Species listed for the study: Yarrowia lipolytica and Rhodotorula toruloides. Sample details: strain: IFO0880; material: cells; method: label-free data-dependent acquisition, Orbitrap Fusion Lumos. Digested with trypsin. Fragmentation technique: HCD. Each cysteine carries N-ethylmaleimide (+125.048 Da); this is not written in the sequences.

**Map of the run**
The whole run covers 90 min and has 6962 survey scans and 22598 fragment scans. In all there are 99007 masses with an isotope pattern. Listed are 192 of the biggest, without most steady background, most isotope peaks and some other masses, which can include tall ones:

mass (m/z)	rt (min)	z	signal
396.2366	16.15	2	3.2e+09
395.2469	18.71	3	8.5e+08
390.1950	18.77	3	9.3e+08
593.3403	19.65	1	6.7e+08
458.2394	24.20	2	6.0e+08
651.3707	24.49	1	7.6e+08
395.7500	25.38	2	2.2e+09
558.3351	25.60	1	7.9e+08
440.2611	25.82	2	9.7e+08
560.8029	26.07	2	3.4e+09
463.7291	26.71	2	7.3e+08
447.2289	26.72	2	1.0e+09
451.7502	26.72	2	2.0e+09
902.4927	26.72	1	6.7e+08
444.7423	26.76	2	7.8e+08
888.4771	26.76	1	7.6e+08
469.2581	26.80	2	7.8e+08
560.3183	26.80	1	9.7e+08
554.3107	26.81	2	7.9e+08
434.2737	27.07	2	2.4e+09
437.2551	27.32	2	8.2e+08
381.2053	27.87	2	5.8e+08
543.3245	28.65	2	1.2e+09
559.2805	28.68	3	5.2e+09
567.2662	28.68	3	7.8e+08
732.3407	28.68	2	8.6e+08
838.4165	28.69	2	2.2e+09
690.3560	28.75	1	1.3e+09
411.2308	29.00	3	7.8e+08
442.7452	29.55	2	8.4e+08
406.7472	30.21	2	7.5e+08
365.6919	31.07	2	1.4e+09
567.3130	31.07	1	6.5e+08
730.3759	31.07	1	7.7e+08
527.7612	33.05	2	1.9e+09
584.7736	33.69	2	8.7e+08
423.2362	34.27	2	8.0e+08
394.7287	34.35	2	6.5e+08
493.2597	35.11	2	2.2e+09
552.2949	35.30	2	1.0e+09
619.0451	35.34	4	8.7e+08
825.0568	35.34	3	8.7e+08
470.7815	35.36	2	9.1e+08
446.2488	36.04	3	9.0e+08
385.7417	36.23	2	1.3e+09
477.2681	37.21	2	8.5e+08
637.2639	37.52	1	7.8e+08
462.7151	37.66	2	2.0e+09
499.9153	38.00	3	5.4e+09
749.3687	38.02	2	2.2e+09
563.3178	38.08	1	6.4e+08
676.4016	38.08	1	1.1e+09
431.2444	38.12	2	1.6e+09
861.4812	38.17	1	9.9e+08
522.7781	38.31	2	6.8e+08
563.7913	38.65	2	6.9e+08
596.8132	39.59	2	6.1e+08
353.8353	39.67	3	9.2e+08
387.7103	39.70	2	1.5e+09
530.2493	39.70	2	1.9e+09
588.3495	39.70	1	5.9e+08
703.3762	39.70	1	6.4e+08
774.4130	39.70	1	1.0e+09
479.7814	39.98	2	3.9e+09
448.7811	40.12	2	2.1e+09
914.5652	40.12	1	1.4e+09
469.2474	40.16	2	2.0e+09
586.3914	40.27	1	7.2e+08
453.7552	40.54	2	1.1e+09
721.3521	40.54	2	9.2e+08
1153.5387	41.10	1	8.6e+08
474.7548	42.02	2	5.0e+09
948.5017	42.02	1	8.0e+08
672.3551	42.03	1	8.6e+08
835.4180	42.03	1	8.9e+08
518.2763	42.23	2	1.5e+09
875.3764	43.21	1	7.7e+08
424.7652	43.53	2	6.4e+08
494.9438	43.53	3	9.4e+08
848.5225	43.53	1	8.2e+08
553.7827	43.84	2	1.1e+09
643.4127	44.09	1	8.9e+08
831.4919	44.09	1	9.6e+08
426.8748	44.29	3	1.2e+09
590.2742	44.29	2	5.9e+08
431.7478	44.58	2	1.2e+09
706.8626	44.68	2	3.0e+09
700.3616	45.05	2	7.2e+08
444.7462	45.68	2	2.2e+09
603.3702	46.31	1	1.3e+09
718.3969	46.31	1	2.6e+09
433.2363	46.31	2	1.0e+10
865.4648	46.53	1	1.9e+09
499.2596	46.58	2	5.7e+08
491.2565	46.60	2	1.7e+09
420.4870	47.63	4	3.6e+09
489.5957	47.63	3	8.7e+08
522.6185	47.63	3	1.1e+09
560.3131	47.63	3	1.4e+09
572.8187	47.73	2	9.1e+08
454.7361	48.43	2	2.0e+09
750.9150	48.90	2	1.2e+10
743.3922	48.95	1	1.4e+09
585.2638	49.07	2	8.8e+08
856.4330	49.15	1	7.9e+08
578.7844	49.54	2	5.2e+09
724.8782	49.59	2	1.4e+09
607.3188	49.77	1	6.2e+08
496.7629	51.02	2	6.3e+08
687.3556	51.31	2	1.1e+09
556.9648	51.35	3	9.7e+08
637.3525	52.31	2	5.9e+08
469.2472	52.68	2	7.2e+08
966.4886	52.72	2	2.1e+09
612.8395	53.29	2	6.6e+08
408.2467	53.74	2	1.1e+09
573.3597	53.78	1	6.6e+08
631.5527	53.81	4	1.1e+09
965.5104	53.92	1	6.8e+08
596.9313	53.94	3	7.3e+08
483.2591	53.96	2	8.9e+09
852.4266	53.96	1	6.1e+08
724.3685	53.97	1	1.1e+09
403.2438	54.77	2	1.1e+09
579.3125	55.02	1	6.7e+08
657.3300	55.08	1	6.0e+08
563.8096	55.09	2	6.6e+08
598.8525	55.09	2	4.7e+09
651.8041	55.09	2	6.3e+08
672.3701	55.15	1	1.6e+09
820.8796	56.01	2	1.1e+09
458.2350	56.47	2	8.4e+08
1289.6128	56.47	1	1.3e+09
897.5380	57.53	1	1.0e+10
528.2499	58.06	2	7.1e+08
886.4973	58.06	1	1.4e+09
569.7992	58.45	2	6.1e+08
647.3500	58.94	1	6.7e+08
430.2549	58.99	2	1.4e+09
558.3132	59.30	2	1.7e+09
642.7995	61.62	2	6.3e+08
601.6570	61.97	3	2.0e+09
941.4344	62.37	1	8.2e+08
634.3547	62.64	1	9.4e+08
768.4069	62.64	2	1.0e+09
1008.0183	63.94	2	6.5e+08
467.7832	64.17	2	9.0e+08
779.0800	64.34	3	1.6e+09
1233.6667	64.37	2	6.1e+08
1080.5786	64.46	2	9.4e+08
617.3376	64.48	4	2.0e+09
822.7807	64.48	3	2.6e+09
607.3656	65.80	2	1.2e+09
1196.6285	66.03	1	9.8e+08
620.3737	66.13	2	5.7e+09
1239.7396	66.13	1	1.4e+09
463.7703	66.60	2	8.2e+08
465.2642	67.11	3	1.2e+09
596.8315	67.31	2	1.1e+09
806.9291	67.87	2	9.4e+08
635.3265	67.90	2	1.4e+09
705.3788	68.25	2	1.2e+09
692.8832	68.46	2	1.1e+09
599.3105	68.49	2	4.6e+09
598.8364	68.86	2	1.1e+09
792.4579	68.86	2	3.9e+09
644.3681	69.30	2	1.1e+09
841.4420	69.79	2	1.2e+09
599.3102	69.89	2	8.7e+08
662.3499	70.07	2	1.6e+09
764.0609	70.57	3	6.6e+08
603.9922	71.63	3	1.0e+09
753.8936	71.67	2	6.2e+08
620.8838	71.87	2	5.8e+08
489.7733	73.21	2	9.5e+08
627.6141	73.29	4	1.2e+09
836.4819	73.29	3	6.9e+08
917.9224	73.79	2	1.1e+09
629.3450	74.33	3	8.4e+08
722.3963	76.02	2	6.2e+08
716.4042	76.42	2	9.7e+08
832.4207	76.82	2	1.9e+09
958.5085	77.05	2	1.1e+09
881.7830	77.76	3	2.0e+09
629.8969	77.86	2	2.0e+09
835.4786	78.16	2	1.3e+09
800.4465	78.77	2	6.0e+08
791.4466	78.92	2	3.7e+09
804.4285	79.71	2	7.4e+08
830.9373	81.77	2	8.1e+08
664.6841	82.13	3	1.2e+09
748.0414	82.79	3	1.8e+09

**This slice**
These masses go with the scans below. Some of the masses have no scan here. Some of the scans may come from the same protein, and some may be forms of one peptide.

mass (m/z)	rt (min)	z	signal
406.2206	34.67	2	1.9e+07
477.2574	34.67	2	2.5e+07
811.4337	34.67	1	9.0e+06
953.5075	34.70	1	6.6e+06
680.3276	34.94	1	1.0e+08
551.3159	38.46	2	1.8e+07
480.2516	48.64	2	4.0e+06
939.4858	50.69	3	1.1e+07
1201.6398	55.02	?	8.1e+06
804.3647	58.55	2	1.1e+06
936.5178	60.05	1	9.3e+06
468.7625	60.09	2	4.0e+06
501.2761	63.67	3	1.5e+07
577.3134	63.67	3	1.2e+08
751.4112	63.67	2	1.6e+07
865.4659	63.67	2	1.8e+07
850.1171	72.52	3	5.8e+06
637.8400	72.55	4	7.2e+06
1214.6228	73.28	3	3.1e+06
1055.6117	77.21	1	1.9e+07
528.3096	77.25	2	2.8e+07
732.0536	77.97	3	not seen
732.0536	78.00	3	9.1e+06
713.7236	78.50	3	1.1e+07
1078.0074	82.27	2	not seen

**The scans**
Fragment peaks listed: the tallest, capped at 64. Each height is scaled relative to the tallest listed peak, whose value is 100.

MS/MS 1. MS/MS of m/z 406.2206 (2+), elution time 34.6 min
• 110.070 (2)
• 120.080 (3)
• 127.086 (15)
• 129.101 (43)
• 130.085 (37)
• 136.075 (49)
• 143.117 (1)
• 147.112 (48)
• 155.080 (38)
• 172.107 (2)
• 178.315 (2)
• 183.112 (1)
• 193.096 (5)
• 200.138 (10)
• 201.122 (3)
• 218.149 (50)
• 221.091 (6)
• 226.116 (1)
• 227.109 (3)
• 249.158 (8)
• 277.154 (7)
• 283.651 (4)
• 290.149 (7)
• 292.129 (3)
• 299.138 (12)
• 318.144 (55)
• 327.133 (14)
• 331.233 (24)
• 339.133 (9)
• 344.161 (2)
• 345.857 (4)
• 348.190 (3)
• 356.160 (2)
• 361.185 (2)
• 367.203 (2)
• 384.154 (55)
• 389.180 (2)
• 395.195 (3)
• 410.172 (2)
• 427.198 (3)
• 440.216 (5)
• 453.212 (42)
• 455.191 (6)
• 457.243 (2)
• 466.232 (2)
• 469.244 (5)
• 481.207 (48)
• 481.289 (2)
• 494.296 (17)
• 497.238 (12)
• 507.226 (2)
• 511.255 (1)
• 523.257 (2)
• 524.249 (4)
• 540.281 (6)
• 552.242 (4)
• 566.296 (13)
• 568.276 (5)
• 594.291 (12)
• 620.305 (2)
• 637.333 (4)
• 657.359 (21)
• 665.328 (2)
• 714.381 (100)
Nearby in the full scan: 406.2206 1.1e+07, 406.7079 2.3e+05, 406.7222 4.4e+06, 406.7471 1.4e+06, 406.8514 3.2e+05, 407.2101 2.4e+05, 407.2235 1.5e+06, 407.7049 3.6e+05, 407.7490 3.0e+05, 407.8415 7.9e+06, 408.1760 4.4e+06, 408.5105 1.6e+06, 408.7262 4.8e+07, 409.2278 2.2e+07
ID: PGYYIAK
Certainty: 99%
Protein: Alpha-1,4 glucan phosphorylase (FGENESH: predicted gene_5.446, A0A0K3CEU2)
Assigned peaks: 127.086 is a2 | 129.101 is y1-H2O | 130.085 is y1-NH3 | 136.075 is Imm-Y | 147.112 is y1 | 155.080 is b2 | 193.096 is internal GY-CO | 200.138 is y2-H2O | 201.122 is y2-NH3 | 218.149 is y2 | 221.091 is internal GY | 249.158 is internal YI-CO | 277.154 is internal YI | 290.149 is a3 | 299.138 is internal YY-CO | 318.144 is b3 | 327.133 is internal YY | 331.233 is y3 | 348.190 is internal YIA | 384.154 is internal GYY | 440.216 is internal YYI | 453.212 is a4 | 481.207 is b4 | 494.296 is y4 | 497.238 is internal GYYI | 511.255 is internal YYIA | 566.296 is a5 | 594.291 is b5 | 637.333 is a6 | 657.359 is y5 | 665.328 is b6 | 714.381 is y6

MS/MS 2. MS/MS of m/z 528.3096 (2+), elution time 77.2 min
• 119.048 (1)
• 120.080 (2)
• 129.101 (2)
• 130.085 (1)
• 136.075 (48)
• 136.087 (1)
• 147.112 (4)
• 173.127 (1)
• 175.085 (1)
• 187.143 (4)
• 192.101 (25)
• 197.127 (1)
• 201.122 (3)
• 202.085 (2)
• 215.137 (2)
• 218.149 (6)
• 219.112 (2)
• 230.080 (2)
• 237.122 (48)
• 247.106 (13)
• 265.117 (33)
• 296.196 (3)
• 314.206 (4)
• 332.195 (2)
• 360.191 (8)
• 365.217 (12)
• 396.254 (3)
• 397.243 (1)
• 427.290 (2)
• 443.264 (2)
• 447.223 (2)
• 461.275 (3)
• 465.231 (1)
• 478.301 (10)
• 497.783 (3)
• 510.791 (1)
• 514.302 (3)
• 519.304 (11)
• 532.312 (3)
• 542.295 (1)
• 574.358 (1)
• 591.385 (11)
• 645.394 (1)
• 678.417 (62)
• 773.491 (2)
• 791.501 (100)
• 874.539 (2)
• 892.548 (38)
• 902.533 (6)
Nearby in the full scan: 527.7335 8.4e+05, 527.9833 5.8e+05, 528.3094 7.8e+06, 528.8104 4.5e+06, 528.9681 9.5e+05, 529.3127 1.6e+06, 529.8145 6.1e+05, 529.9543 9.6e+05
ID: YTISLLFAK
Certainty: 99%
Protein: BY PROTMAP: gi|472584877|gb|EMS22452.1| dTDP-4-dehydrorhamnose reductase [Rhodosporidium toruloides NP11] gi|647400988|emb|CDR46904.1| RHTO0S13e03136g1_1 [Rhodosporidium toruloides] (FGENESH: predicted gene_18.22, A0A0K3CSJ7)
Assigned peaks: 120.080 is Imm-F | 129.101 is y1-H2O | 130.085 is y1-NH3 | 136.075 is Imm-Y | 147.112 is y1 | 187.143 is internal TI-CO | 197.127 is internal TI-H2O | 201.122 is y2-NH3 | 215.137 is internal TI | 218.149 is y2 | 219.112 is internal FA | 237.122 is a2 | 247.106 is b2-H2O | 265.117 is b2 | 296.196 is y5++ | 314.206 is internal ISL | 332.195 is internal LFA | 360.191 is b3-H2O | 365.217 is y3 | 396.254 is y7++ | 427.290 is internal ISLL | 447.223 is b4-H2O | 461.275 is y4-NH3 | 465.231 is b4 | 478.301 is y4 | 519.304 is prec-H2O++ | 574.358 is y5-NH3 | 591.385 is y5 | 678.417 is y6 | 773.491 is y7-H2O | 791.501 is y7 | 874.539 is y8-H2O | 892.548 is y8

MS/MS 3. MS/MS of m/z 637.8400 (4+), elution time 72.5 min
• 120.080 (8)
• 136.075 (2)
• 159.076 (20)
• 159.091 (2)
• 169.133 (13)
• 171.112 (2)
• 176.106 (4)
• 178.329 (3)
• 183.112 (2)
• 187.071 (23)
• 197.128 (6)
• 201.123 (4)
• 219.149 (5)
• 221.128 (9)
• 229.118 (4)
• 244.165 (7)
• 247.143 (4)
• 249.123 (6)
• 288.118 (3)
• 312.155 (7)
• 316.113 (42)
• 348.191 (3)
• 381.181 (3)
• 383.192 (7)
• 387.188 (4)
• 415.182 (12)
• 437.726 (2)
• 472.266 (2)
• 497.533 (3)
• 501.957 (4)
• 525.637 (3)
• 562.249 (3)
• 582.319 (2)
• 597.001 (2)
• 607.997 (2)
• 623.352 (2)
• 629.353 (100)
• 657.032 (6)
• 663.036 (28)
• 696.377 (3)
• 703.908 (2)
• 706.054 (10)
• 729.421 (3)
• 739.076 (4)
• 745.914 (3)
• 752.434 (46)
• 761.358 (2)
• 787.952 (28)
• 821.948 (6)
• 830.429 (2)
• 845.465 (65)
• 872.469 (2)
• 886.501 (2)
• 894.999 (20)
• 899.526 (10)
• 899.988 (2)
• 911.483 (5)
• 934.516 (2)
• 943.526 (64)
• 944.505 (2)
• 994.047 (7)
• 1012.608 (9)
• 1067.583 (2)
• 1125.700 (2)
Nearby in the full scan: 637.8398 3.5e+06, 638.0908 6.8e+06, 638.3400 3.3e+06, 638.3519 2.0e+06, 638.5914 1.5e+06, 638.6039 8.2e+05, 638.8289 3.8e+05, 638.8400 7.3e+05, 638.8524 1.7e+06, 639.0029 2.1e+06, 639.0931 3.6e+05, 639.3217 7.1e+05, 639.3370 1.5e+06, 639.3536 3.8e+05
ID: DAEVFTPVDAPSGHIIGLVTREPK
Certainty: 99%
Protein: Uricase (FGENESH: predicted gene_13.118, A0A0K3CP09)
Assigned peaks: 120.080 is Imm-F | 159.076 is a2 | 169.133 is internal PV-CO | 171.112 is internal IG | 183.112 is internal VT-H2O | 187.071 is b2 | 197.128 is internal PV | 201.123 is internal VT | 219.149 is internal VF-CO | 221.128 is internal FT-CO | 229.118 is internal EV | 244.165 is y2 | 247.143 is internal VF | 249.123 is internal FT | 288.118 is a3 | 312.155 is internal PVD | 316.113 is b3 | 348.191 is internal VFT | 383.192 is internal PVDA | 387.188 is a4 | 415.182 is b4 | 501.957 is y14+++ | 525.637 is y15+++ | 562.249 is b5 | 597.001 is y17+++ | 629.353 is y18+++ | 663.036 is y19+++ | 703.908 is y13++ | 729.421 is y6 | 752.434 is y14++ | 787.952 is y15++ | 845.465 is y16++ | 894.999 is y17++ | 899.526 is y8 | 934.516 is y18-H2O++ | 943.526 is y18++ | 994.047 is y19++ | 1012.608 is y9 | 1067.583 is y20++ | 1125.700 is y10

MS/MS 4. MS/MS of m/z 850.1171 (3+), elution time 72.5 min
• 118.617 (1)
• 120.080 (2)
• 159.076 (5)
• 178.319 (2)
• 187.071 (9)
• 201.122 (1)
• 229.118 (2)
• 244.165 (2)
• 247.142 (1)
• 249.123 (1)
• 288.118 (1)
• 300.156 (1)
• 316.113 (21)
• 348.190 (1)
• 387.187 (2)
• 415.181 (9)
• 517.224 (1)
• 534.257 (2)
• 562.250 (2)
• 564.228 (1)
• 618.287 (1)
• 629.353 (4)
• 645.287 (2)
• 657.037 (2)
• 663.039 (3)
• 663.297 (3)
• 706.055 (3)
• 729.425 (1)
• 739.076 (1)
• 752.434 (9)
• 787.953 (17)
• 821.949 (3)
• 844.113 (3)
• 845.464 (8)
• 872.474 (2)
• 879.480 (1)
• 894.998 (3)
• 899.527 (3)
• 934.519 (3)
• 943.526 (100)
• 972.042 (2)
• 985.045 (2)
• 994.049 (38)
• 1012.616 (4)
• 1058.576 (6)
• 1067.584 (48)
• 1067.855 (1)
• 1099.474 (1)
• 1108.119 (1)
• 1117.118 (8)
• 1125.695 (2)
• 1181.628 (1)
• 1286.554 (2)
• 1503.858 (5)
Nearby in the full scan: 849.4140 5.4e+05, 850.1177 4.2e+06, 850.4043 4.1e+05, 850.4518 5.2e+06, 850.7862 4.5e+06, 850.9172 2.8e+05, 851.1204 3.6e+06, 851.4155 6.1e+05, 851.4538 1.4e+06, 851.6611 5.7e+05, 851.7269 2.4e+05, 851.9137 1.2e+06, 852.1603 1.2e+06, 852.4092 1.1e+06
The same neutral mass as scan 3, at another charge and at about the same time. The peaks in common include scan 3's y10, y14++, y15++, y16++, y17++, y18++, y19++ and y20++.
ID: DAEVFTPVDAPSGHIIGLVTREPK
Certainty: 99%
Protein: Uricase (FGENESH: predicted gene_13.118, A0A0K3CP09)
Assigned peaks: 120.080 is Imm-F | 159.076 is a2 | 187.071 is b2 | 201.122 is internal VT | 229.118 is internal EV | 244.165 is y2 | 247.142 is internal VF | 249.123 is internal FT | 288.118 is a3 | 300.156 is internal AEV | 316.113 is b3 | 348.190 is internal VFT | 387.187 is a4 | 415.181 is b4 | 534.257 is a5 | 562.250 is b5 | 645.287 is b6-H2O | 663.297 is b6 | 729.425 is y6 | 752.434 is y14++ | 787.953 is y15++ | 844.113 is prec-H2O+++ | 845.464 is y16++ | 894.998 is y17++ | 899.527 is y8 | 934.519 is y18-H2O++ | 943.526 is y18++ | 985.045 is y19-H2O++ | 994.049 is y19++ | 1012.616 is y9 | 1058.576 is y20-H2O++ | 1067.584 is y20++ | 1108.119 is y21-H2O++ | 1117.118 is y21++ | 1125.695 is y10 | 1181.628 is y22++ | 1503.858 is y14

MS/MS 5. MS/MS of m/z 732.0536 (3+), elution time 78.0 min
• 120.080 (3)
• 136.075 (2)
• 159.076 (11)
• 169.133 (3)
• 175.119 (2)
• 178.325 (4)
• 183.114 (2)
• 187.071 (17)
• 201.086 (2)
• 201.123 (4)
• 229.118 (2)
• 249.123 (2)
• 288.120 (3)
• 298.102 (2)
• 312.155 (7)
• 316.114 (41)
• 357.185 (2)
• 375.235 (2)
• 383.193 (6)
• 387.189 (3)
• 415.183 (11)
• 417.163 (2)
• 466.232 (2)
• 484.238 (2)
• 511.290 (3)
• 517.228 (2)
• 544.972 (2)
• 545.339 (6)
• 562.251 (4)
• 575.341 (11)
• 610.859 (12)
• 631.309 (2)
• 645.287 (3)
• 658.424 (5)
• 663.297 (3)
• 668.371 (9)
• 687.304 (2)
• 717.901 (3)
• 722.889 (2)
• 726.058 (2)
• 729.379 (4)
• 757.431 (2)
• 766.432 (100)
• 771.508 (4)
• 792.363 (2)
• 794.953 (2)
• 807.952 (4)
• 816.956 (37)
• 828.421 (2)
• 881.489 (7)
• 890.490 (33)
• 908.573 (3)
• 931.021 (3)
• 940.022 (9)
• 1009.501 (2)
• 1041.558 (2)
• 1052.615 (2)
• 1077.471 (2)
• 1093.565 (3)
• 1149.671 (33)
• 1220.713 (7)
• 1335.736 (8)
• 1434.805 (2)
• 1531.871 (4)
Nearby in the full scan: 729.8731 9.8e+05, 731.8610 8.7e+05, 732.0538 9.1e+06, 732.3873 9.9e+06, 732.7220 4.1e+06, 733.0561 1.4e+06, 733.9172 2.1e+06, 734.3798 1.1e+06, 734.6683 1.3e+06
Against scan 4, the neutral mass is about 354.19 Da lighter. Recurring here: scan 4's b2, b3, b4, b5 and b6. Moved by the same mass: scan 4's y6 to 375.235 (y3 here), y8 to 545.339 (y5 here), y9 to 658.424 (y6 here), y10 to 771.508 (y7 here), y14 to 1149.671 (y11 here).
ID: DAEVFTPVDAPSGHIIGLVTR
Certainty: 99%
Protein: Uricase (FGENESH: predicted gene_13.118, A0A0K3CP09)
Assigned peaks: 120.080 is Imm-F | 159.076 is a2 | 175.119 is y1 | 183.114 is internal VT-H2O | 187.071 is b2 | 201.086 is internal AE | 201.123 is internal VT | 229.118 is internal EV | 249.123 is internal FT | 288.120 is a3 | 298.102 is b3-H2O | 312.155 is internal PVD | 316.114 is b3 | 375.235 is y3 | 383.193 is internal PVDA | 387.189 is a4 | 415.183 is b4 | 545.339 is y5 | 562.251 is b5 | 575.341 is y11++ | 610.859 is y12++ | 645.287 is b6-H2O | 658.424 is y6 | 663.297 is b6 | 668.371 is y13++ | 717.901 is y14++ | 726.058 is prec-H2O+++ | 757.431 is y15-H2O++ | 766.432 is y15++ | 771.508 is y7 | 807.952 is y16-H2O++ | 816.956 is y16++ | 881.489 is y17-H2O++ | 890.490 is y17++ | 908.573 is y8 | 931.021 is y18-H2O++ | 940.022 is y18++ | 1052.615 is y10 | 1149.671 is y11 | 1220.713 is y12 | 1335.736 is y13 | 1434.805 is y14

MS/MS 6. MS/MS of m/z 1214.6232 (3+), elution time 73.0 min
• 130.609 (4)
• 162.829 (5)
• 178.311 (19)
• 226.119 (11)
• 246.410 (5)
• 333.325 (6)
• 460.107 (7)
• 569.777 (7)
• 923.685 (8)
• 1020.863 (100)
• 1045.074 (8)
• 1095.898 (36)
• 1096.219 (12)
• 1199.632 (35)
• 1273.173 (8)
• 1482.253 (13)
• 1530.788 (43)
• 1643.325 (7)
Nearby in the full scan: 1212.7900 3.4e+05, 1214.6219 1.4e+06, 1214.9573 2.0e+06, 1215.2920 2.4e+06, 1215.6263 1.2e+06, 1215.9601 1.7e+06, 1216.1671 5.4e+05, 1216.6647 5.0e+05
ID: EGGLPQPPASYFPPDASTSTPRPATPTPAAPLTPVR
Certainty: 60%
Protein: CUE domain-containing protein (AAT19DRAFT_10329, A0A2T0A0F7), if the peptide is right
Assigned peaks: 1045.074 is y21++ | 1199.632 is y24++ | 1273.173 is y25++ | 1482.253 is y29++ | 1530.788 is y30++ | 1643.325 is y32++

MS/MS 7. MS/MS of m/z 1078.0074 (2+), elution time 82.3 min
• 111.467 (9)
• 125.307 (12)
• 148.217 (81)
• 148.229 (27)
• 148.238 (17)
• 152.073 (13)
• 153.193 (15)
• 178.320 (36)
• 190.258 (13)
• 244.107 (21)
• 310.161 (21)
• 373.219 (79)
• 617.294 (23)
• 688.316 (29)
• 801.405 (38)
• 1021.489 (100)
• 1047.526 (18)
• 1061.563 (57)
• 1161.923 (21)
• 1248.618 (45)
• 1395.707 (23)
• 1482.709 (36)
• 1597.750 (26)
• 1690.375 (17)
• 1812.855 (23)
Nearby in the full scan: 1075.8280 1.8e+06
ID: WGVSQDSFNLGYLAEDPTR
Certainty: 99%
Protein: RHTO0S03e10594g1_1 (RHTO0S_03e10594g, A0A061ALT8)
Assigned peaks: 244.107 is b2 | 373.219 is y3 | 617.294 is y5 | 688.316 is y6 | 801.405 is y7 | 1021.489 is y9 | 1248.618 is y11 | 1395.707 is y12 | 1482.709 is y13 | 1597.750 is y14 | 1812.855 is y16

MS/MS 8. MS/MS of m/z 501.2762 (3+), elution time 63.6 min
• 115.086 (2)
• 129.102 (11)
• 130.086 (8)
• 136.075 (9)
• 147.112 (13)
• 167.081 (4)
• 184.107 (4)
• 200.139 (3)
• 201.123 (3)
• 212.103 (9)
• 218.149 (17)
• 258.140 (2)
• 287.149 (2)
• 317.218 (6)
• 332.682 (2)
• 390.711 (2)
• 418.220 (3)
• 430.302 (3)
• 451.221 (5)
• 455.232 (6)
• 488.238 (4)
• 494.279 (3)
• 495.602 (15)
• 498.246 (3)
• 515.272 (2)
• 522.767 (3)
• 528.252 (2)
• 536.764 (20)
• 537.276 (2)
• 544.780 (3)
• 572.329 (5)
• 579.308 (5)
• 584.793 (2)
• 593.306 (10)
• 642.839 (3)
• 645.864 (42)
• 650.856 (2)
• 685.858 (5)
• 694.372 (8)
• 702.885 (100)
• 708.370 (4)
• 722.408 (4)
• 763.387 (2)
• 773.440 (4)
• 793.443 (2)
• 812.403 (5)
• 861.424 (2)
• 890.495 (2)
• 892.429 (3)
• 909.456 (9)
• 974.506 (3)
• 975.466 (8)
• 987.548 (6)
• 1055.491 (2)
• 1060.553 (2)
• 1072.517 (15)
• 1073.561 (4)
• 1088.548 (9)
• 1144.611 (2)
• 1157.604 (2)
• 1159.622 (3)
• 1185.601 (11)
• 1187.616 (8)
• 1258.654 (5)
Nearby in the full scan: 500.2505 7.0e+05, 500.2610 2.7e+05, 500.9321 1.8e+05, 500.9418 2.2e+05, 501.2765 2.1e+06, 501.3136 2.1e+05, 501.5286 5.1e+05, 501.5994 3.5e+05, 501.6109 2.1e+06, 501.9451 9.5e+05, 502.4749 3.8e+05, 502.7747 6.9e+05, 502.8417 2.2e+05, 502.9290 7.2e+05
ID: PNFRPPAEYLVAK
Certainty: 99%
Protein: Branchpoint-bridging protein (FGENESH: predicted gene_3.493, A0A0K3CG57)
Assigned peaks: 129.102 is y1-H2O | 130.086 is y1-NH3 | 136.075 is Imm-Y | 147.112 is y1 | 184.107 is a2 | 200.139 is y2-H2O | 201.123 is y2-NH3 | 212.103 is b2 | 218.149 is y2 | 258.140 is b4++ | 317.218 is y3 | 390.711 is b7++ | 418.220 is internal NFR | 430.302 is y4 | 455.232 is b8++ | 494.279 is y9++ | 495.602 is prec-NH3+++ | 498.246 is b4-NH3 | 515.272 is b4 | 528.252 is b9-NH3++ | 536.764 is b9++ | 572.329 is y10++ | 584.793 is b10-NH3++ | 593.306 is b10++ | 642.839 is b11++ | 645.864 is y11++ | 694.372 is y12-NH3++ | 702.885 is y12++ | 722.408 is y6 | 763.387 is b7-NH3 | 793.443 is y7 | 890.495 is y8 | 892.429 is b8-NH3 | 909.456 is b8 | 987.548 is y9 | 1055.491 is b9-NH3 | 1072.517 is b9 | 1157.604 is a10 | 1185.601 is b10

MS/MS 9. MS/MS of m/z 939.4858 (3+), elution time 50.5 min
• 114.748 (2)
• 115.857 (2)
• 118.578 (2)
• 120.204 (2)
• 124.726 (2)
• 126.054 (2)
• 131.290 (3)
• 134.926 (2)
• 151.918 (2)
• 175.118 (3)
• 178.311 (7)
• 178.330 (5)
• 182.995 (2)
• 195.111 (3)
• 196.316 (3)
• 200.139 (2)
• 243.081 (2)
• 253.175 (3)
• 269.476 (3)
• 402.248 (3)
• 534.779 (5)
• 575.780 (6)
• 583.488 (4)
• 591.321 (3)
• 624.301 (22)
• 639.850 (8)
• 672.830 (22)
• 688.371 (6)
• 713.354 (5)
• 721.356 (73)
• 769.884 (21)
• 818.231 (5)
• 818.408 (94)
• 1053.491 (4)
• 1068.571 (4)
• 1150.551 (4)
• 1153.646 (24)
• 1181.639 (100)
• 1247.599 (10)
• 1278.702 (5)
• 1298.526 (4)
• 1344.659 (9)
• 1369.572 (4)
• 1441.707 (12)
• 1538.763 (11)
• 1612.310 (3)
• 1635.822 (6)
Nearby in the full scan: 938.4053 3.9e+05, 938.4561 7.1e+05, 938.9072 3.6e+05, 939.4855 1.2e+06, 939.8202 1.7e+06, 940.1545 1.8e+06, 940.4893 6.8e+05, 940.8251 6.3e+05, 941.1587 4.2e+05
ID: GRGPPPPPPSAGLPPPPPPPGADSPAPGER
Certainty: 90%
Protein: Branchpoint-bridging protein (FGENESH: predicted gene_3.493, A0A0K3CG57)
Assigned peaks: 175.118 is y1 | 195.111 is internal PP | 534.779 is b12++ | 575.780 is y12++ | 591.321 is b13++ | 624.301 is y13++ | 639.850 is b14++ | 672.830 is y14++ | 688.371 is b15++ | 713.354 is y7 | 721.356 is y15++ | 769.884 is y16++ | 818.408 is y17++ | 1053.491 is y11 | 1068.571 is b12 | 1150.551 is y12 | 1153.646 is a13 | 1181.639 is b13 | 1247.599 is y13 | 1278.702 is b14 | 1344.659 is y14 | 1441.707 is y15 | 1538.763 is y16 | 1635.822 is y17

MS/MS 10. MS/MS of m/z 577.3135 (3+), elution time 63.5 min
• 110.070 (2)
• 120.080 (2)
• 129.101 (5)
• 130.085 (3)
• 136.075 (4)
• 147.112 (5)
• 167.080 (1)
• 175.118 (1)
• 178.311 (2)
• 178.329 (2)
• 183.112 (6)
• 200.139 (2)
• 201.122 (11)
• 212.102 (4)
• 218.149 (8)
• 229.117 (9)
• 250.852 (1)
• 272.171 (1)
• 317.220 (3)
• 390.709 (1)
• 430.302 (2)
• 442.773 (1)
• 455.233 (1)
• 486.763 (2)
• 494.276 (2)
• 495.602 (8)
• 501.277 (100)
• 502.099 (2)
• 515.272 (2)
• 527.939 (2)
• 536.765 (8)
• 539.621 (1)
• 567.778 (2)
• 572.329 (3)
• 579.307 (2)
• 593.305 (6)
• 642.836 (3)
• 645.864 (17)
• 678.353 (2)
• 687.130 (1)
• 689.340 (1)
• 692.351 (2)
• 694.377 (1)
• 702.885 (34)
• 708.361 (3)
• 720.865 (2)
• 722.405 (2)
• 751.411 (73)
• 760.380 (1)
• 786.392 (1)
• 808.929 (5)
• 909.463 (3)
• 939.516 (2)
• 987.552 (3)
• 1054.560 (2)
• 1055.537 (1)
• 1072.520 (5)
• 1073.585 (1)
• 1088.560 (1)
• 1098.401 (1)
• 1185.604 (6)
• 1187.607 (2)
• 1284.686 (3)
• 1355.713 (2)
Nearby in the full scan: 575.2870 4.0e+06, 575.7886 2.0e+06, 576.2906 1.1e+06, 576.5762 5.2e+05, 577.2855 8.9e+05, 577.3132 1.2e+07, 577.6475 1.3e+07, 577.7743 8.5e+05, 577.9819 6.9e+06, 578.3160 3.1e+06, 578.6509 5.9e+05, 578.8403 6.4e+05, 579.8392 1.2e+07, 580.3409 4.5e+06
Compared with scan 8, the neutral mass is about 228.11 Da heavier. The two peak together, so the shorter may have broken off the longer in the ion source. Shared peaks include scan 8's y3, y4, y6, y9, y9++, y10++, y11++ and y12++.
ID: LDPNFRPPAEYLVAK
Certainty: 99%
Protein: Branchpoint-bridging protein (FGENESH: predicted gene_3.493, A0A0K3CG57)
Assigned peaks: 120.080 is Imm-F | 129.101 is y1-H2O | 130.085 is y1-NH3 | 136.075 is Imm-Y | 147.112 is y1 | 200.139 is y2-H2O | 201.122 is a2 | 212.102 is internal PN | 218.149 is y2 | 229.117 is b2 | 317.220 is y3 | 430.302 is y4 | 494.276 is y9++ | 501.277 is y13+++ | 515.272 is internal PNFR | 539.621 is y14+++ | 572.329 is y10++ | 645.864 is y11++ | 694.377 is y12-NH3++ | 702.885 is y12++ | 722.405 is y6 | 751.411 is y13++ | 808.929 is y14++ | 987.552 is y9

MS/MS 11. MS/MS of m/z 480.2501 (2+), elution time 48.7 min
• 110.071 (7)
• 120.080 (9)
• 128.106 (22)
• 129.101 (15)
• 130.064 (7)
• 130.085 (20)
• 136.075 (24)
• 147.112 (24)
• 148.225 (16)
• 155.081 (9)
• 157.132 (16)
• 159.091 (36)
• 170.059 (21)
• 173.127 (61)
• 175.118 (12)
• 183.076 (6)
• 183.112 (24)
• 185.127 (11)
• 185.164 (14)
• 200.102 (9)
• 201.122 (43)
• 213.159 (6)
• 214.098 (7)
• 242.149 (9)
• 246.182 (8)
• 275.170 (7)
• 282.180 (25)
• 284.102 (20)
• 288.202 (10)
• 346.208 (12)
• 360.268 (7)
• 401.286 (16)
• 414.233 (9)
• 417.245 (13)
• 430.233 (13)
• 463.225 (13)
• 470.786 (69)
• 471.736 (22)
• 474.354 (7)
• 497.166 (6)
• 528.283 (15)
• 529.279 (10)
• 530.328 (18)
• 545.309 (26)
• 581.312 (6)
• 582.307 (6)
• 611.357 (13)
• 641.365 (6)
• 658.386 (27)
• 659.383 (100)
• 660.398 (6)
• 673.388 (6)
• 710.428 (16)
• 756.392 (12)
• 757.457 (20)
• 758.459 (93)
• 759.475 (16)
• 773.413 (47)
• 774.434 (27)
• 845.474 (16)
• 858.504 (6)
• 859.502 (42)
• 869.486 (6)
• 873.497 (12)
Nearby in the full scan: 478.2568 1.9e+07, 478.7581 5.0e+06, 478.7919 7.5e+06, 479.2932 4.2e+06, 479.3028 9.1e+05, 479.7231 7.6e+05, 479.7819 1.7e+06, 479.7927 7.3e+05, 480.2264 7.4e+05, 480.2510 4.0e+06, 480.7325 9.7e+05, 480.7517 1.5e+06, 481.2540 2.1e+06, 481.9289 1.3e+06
ID: WNEEILR
Certainty: 95%
Protein: Dipeptidyl-peptidase V (AAT19DRAFT_8736, A0A2T0AI30)
Assigned peaks: 159.091 is Imm-W | 175.118 is y1 | 284.102 is b2-NH3 | 288.202 is y2 | 401.286 is y3 | 471.736 is prec-NH3++ | 530.328 is y4 | 641.365 is y5-H2O | 756.392 is y6-NH3 | 773.413 is y6

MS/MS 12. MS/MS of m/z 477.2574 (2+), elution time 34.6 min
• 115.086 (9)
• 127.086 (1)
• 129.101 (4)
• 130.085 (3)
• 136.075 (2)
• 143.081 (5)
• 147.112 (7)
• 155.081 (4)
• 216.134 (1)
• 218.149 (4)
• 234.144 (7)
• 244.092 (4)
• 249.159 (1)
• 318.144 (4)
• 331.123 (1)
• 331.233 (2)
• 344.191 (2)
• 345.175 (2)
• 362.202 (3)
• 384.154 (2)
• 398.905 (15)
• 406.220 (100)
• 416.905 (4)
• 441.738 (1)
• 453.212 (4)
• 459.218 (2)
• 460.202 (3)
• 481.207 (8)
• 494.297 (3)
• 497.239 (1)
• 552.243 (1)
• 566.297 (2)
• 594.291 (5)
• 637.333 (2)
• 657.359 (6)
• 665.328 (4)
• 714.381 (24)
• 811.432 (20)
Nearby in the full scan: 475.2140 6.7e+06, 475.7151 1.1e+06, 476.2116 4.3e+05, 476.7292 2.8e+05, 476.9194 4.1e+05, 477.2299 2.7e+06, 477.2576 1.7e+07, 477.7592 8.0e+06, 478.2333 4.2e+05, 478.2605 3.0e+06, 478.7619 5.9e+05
Compared with scan 1, the neutral mass is about 142.07 Da heavier. The two peak together, so the shorter may have broken off the longer in the ion source. Shared peaks include that scan's y1, y2, y3, y4, y5 and y6.
ID: AAPGYYIAK
Certainty: 99%
Protein: Alpha-1,4 glucan phosphorylase (FGENESH: predicted gene_5.446, A0A0K3CEU2)
Assigned peaks: 115.086 is a2 | 127.086 is internal PG-CO | 129.101 is y1-H2O | 130.085 is y1-NH3 | 136.075 is Imm-Y | 143.081 is b2 | 147.112 is y1 | 155.081 is internal PG | 218.149 is y2 | 318.144 is internal PGY | 331.233 is y3 | 384.154 is internal GYY | 406.220 is y7++ | 441.738 is y8++ | 481.207 is internal PGYY | 494.297 is y4 | 497.239 is internal GYYI | 594.291 is internal PGYYI | 657.359 is y5 | 665.328 is internal PGYYIA | 714.381 is y6 | 811.432 is y7

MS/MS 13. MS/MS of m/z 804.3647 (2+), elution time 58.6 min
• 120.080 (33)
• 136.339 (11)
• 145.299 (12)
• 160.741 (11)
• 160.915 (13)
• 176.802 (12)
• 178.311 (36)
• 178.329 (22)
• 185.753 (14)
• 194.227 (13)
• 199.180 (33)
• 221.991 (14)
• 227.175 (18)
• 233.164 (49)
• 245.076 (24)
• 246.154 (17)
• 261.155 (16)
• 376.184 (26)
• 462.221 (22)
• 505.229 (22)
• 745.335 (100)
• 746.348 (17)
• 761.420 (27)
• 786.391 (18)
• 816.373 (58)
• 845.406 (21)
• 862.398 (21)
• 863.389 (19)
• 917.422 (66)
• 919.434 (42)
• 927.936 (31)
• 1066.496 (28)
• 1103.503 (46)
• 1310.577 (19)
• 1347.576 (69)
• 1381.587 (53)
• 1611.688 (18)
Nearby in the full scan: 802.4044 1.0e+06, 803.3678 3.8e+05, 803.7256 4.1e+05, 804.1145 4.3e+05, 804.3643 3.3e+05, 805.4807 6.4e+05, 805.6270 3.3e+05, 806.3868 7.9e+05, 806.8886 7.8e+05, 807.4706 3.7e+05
ID: FIDEWTAPADGEEK
Certainty: 99%
Protein: Dipeptidyl-peptidase V (AAT19DRAFT_8736, A0A2T0AI30)
Assigned peaks: 120.080 is Imm-F | 233.164 is a2 | 245.076 is internal DE | 261.155 is b2 | 376.184 is b3 | 462.221 is y4 | 505.229 is b4 | 745.335 is y7 | 816.373 is y8 | 863.389 is b7 | 917.422 is y9 | 1103.503 is y10 | 1347.576 is y12

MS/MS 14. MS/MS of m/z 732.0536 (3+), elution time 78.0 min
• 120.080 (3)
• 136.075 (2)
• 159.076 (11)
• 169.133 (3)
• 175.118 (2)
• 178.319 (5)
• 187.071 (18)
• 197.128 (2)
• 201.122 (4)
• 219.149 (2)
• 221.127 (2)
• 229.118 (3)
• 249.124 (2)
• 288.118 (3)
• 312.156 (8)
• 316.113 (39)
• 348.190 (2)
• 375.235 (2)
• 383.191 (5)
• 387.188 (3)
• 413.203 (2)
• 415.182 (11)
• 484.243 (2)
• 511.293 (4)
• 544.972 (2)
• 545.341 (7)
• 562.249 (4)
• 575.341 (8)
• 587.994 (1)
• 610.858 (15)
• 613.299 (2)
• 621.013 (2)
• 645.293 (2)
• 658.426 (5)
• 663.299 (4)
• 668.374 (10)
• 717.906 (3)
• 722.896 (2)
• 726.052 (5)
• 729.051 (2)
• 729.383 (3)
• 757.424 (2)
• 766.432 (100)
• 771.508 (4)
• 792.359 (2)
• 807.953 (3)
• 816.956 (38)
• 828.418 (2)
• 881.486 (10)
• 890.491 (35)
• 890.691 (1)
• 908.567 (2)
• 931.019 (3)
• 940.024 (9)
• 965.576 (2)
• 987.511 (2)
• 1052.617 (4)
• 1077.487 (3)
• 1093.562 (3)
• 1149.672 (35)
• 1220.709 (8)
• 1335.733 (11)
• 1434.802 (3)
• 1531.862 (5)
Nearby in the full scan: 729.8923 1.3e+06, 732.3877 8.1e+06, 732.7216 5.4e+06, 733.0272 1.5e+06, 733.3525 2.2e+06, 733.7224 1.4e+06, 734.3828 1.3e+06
The same precursor as scan 5 and at about the same time. The peaks in common include scan 5's y13, y13++, y14, y14++, y15++, y16++, y17++ and y18++.
ID: DAEVFTPVDAPSGHIIGLVTR
Certainty: 99%
Protein: Uricase (FGENESH: predicted gene_13.118, A0A0K3CP09)
Assigned peaks: 120.080 is Imm-F | 159.076 is a2 | 169.133 is internal PV-CO | 175.118 is y1 | 187.071 is b2 | 197.128 is internal PV | 201.122 is internal VT | 221.127 is internal FT-CO | 229.118 is internal EV | 249.124 is internal FT | 288.118 is a3 | 312.156 is internal PVD | 316.113 is b3 | 348.190 is internal VFT | 375.235 is y3 | 383.191 is internal PVDA | 387.188 is a4 | 413.203 is internal TPVD | 415.182 is b4 | 545.341 is y5 | 562.249 is b5 | 575.341 is y11++ | 610.858 is y12++ | 645.293 is b6-H2O | 658.426 is y6 | 663.299 is b6 | 668.374 is y13++ | 717.906 is y14++ | 726.052 is prec-H2O+++ | 757.424 is y15-H2O++ | 766.432 is y15++ | 771.508 is y7 | 807.953 is y16-H2O++ | 816.956 is y16++ | 881.486 is y17-H2O++ | 890.491 is y17++ | 908.567 is y8 | 931.019 is y18-H2O++ | 940.024 is y18++ | 1052.617 is y10 | 1149.672 is y11 | 1220.709 is y12 | 1335.733 is y13 | 1434.802 is y14 | 1531.862 is y15

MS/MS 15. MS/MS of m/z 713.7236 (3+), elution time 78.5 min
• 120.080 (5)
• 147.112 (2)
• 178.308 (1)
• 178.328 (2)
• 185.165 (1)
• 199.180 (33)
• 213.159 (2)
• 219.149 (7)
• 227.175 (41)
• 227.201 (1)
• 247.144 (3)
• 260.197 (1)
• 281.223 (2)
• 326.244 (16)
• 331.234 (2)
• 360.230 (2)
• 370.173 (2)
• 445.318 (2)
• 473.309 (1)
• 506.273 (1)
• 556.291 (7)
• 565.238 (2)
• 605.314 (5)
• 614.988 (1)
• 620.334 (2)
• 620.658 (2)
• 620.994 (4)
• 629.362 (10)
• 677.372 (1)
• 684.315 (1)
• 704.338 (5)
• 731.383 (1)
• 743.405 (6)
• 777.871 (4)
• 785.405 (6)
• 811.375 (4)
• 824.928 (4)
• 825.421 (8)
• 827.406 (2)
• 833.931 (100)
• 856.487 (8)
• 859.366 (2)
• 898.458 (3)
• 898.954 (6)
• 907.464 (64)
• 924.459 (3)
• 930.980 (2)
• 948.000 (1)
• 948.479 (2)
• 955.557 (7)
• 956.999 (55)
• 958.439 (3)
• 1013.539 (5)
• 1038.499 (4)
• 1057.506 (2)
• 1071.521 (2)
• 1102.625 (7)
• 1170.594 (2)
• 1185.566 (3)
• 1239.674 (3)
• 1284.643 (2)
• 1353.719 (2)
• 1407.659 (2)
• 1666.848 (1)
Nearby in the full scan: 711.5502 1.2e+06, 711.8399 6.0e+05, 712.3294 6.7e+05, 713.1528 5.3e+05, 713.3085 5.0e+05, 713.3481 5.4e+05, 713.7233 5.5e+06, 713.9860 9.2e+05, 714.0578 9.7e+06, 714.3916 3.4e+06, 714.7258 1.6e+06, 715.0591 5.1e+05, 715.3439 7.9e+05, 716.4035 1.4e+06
ID: LLVFPSENHFVLNPSNAIK
Certainty: 99%
Protein: Dipeptidyl-peptidase V (AAT19DRAFT_8736, A0A2T0AI30)
Assigned peaks: 120.080 is Imm-F | 147.112 is y1 | 185.165 is internal LV-CO | 199.180 is a2 | 213.159 is internal LV | 219.149 is internal VF-CO | 227.175 is b2 | 247.144 is internal VF | 260.197 is y2 | 326.244 is b3 | 331.234 is y3 | 360.230 is internal LVF | 370.173 is internal PSNA | 445.318 is a4 | 473.309 is b4 | 565.238 is internal PSENH | 605.314 is y16+++ | 629.362 is y6 | 677.372 is y12++ | 743.405 is y7 | 785.405 is y14++ | 824.928 is y15-H2O++ | 825.421 is y15-NH3++ | 833.931 is y15++ | 856.487 is y8 | 898.458 is y16-H2O++ | 898.954 is y16-NH3++ | 907.464 is y16++ | 948.000 is y17-H2O++ | 948.479 is y17-NH3++ | 955.557 is y9 | 956.999 is y17++ | 1013.539 is y18++ | 1102.625 is y10 | 1239.674 is y11 | 1353.719 is y12 | 1666.848 is y15

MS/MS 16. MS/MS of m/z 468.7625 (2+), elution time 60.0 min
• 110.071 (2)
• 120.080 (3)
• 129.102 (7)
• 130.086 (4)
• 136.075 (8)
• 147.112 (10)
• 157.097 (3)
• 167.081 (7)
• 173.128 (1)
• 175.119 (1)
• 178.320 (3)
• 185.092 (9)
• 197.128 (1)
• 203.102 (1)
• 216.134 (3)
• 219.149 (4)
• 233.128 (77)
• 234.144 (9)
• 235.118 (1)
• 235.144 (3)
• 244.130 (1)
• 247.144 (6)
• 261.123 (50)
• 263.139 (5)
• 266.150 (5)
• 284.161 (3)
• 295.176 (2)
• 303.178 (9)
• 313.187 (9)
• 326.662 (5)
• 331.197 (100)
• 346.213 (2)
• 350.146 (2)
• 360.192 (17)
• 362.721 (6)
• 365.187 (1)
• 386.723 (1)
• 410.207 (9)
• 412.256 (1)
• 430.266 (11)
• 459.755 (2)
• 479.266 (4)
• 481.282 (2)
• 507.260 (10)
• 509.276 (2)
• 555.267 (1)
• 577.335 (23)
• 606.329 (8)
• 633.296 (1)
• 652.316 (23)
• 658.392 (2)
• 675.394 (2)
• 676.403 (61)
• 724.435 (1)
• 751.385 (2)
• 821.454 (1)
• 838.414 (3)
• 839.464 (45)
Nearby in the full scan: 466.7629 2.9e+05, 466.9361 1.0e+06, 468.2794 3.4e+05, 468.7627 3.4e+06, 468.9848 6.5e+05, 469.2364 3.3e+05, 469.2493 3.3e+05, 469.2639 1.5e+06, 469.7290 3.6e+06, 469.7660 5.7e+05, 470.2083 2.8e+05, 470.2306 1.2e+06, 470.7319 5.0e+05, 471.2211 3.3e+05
ID: PYVFVPSK
Certainty: 99%
Protein: 13 kDa ribonucleoprotein-associated protein (AAT19DRAFT_15467, A0A2T0A7C2)
Assigned peaks: 120.080 is Imm-F | 129.102 is y1-H2O | 130.086 is y1-NH3 | 136.075 is Imm-Y | 147.112 is y1 | 157.097 is internal PS-CO | 167.081 is internal PS-H2O | 185.092 is internal PS | 197.128 is internal VP | 216.134 is y2-H2O | 219.149 is internal VF-CO | 233.128 is a2 | 234.144 is y2 | 235.144 is internal YV-CO | 247.144 is internal VF | 261.123 is b2 | 263.139 is internal YV | 266.150 is internal VPS-H2O | 284.161 is internal VPS | 313.187 is y3-H2O | 331.197 is y3 | 346.213 is internal VFV | 360.192 is b3 | 410.207 is internal YVF | 412.256 is y4-H2O | 430.266 is y4 | 459.755 is prec-H2O++ | 479.266 is a4 | 507.260 is b4 | 509.276 is internal YVFV | 577.335 is y5 | 606.329 is b5 | 658.392 is y6-H2O | 676.403 is y6 | 821.454 is y7-H2O | 839.464 is y7

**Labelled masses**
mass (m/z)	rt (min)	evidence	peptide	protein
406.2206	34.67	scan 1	PGYYIAK	Alpha-1,4 glucan phosphorylase (A0A0K3CEU2)
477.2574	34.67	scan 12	AAPGYYIAK	Alpha-1,4 glucan phosphorylase (A0A0K3CEU2)
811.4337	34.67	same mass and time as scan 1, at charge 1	PGYYIAK	Alpha-1,4 glucan phosphorylase (A0A0K3CEU2)
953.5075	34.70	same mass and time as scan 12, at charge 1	AAPGYYIAK	Alpha-1,4 glucan phosphorylase (A0A0K3CEU2)
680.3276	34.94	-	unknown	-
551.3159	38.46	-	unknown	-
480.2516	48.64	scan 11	WNEEILR	Dipeptidyl-peptidase V (A0A2T0AI30)
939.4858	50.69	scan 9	GRGPPPPPPSAGLPPPPPPPGADSPAPGER	Branchpoint-bridging protein (A0A0K3CG57)
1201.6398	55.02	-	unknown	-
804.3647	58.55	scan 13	FIDEWTAPADGEEK	Dipeptidyl-peptidase V (A0A2T0AI30)
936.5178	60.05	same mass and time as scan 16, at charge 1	PYVFVPSK	13 kDa ribonucleoprotein-associated protein (A0A2T0A7C2)
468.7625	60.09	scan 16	PYVFVPSK	13 kDa ribonucleoprotein-associated protein (A0A2T0A7C2)
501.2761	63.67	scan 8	PNFRPPAEYLVAK	Branchpoint-bridging protein (A0A0K3CG57)
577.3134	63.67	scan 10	LDPNFRPPAEYLVAK	Branchpoint-bridging protein (A0A0K3CG57)
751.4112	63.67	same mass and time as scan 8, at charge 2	PNFRPPAEYLVAK	Branchpoint-bridging protein (A0A0K3CG57)
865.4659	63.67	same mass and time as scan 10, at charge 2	LDPNFRPPAEYLVAK	Branchpoint-bridging protein (A0A0K3CG57)
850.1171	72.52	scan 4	DAEVFTPVDAPSGHIIGLVTREPK	Uricase (A0A0K3CP09)
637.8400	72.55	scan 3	DAEVFTPVDAPSGHIIGLVTREPK	Uricase (A0A0K3CP09)
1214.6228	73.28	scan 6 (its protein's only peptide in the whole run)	EGGLPQPPASYFPPDASTSTPRPATPTPAAPLTPVR (uncertain)	CUE domain-containing protein (A0A2T0A0F7), if the peptide is right (rests on one peptide)
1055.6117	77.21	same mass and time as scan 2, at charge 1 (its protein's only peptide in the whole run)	YTISLLFAK	BY PROTMAP: gi|472584877|gb|EMS22452.1| dTDP-4-dehydrorhamnose reductase [Rhodosporidium toruloides NP11] gi|647400988|emb|CDR46904.1| RHTO0S13e03136g1_1 [Rhodosporidium toruloides] (A0A0K3CSJ7) (rests on one peptide)
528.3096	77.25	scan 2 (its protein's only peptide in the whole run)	YTISLLFAK	BY PROTMAP: gi|472584877|gb|EMS22452.1| dTDP-4-dehydrorhamnose reductase [Rhodosporidium toruloides NP11] gi|647400988|emb|CDR46904.1| RHTO0S13e03136g1_1 [Rhodosporidium toruloides] (A0A0K3CSJ7) (rests on one peptide)
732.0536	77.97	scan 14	DAEVFTPVDAPSGHIIGLVTR	Uricase (A0A0K3CP09)
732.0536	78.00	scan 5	DAEVFTPVDAPSGHIIGLVTR	Uricase (A0A0K3CP09)
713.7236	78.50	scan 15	LLVFPSENHFVLNPSNAIK	Dipeptidyl-peptidase V (A0A2T0AI30)
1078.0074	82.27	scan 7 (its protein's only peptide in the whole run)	WGVSQDSFNLGYLAEDPTR	RHTO0S03e10594g1_1 (A0A061ALT8) (rests on one peptide)

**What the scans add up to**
- Scans 1 and 12: 2 peptides of Alpha-1,4 glucan phosphorylase (FGENESH: predicted gene_5.446, A0A0K3CEU2). These scans cover residues 984-992 of its 1205 residues.
- Scans 3, 4, 5 and 14: 2 peptides of Uricase (FGENESH: predicted gene_13.118, A0A0K3CP09). These scans cover residues 283-306 of its 309 residues.
- Scans 8, 9 and 10: 3 peptides of Branchpoint-bridging protein (FGENESH: predicted gene_3.493, A0A0K3CG57). These scans cover residues 120-149 and 244-258 of its 1061 residues.
- Scans 11, 13 and 15: 3 peptides of Dipeptidyl-peptidase V (AAT19DRAFT_8736, A0A2T0AI30). These scans cover residues 768-807 of its 817 residues.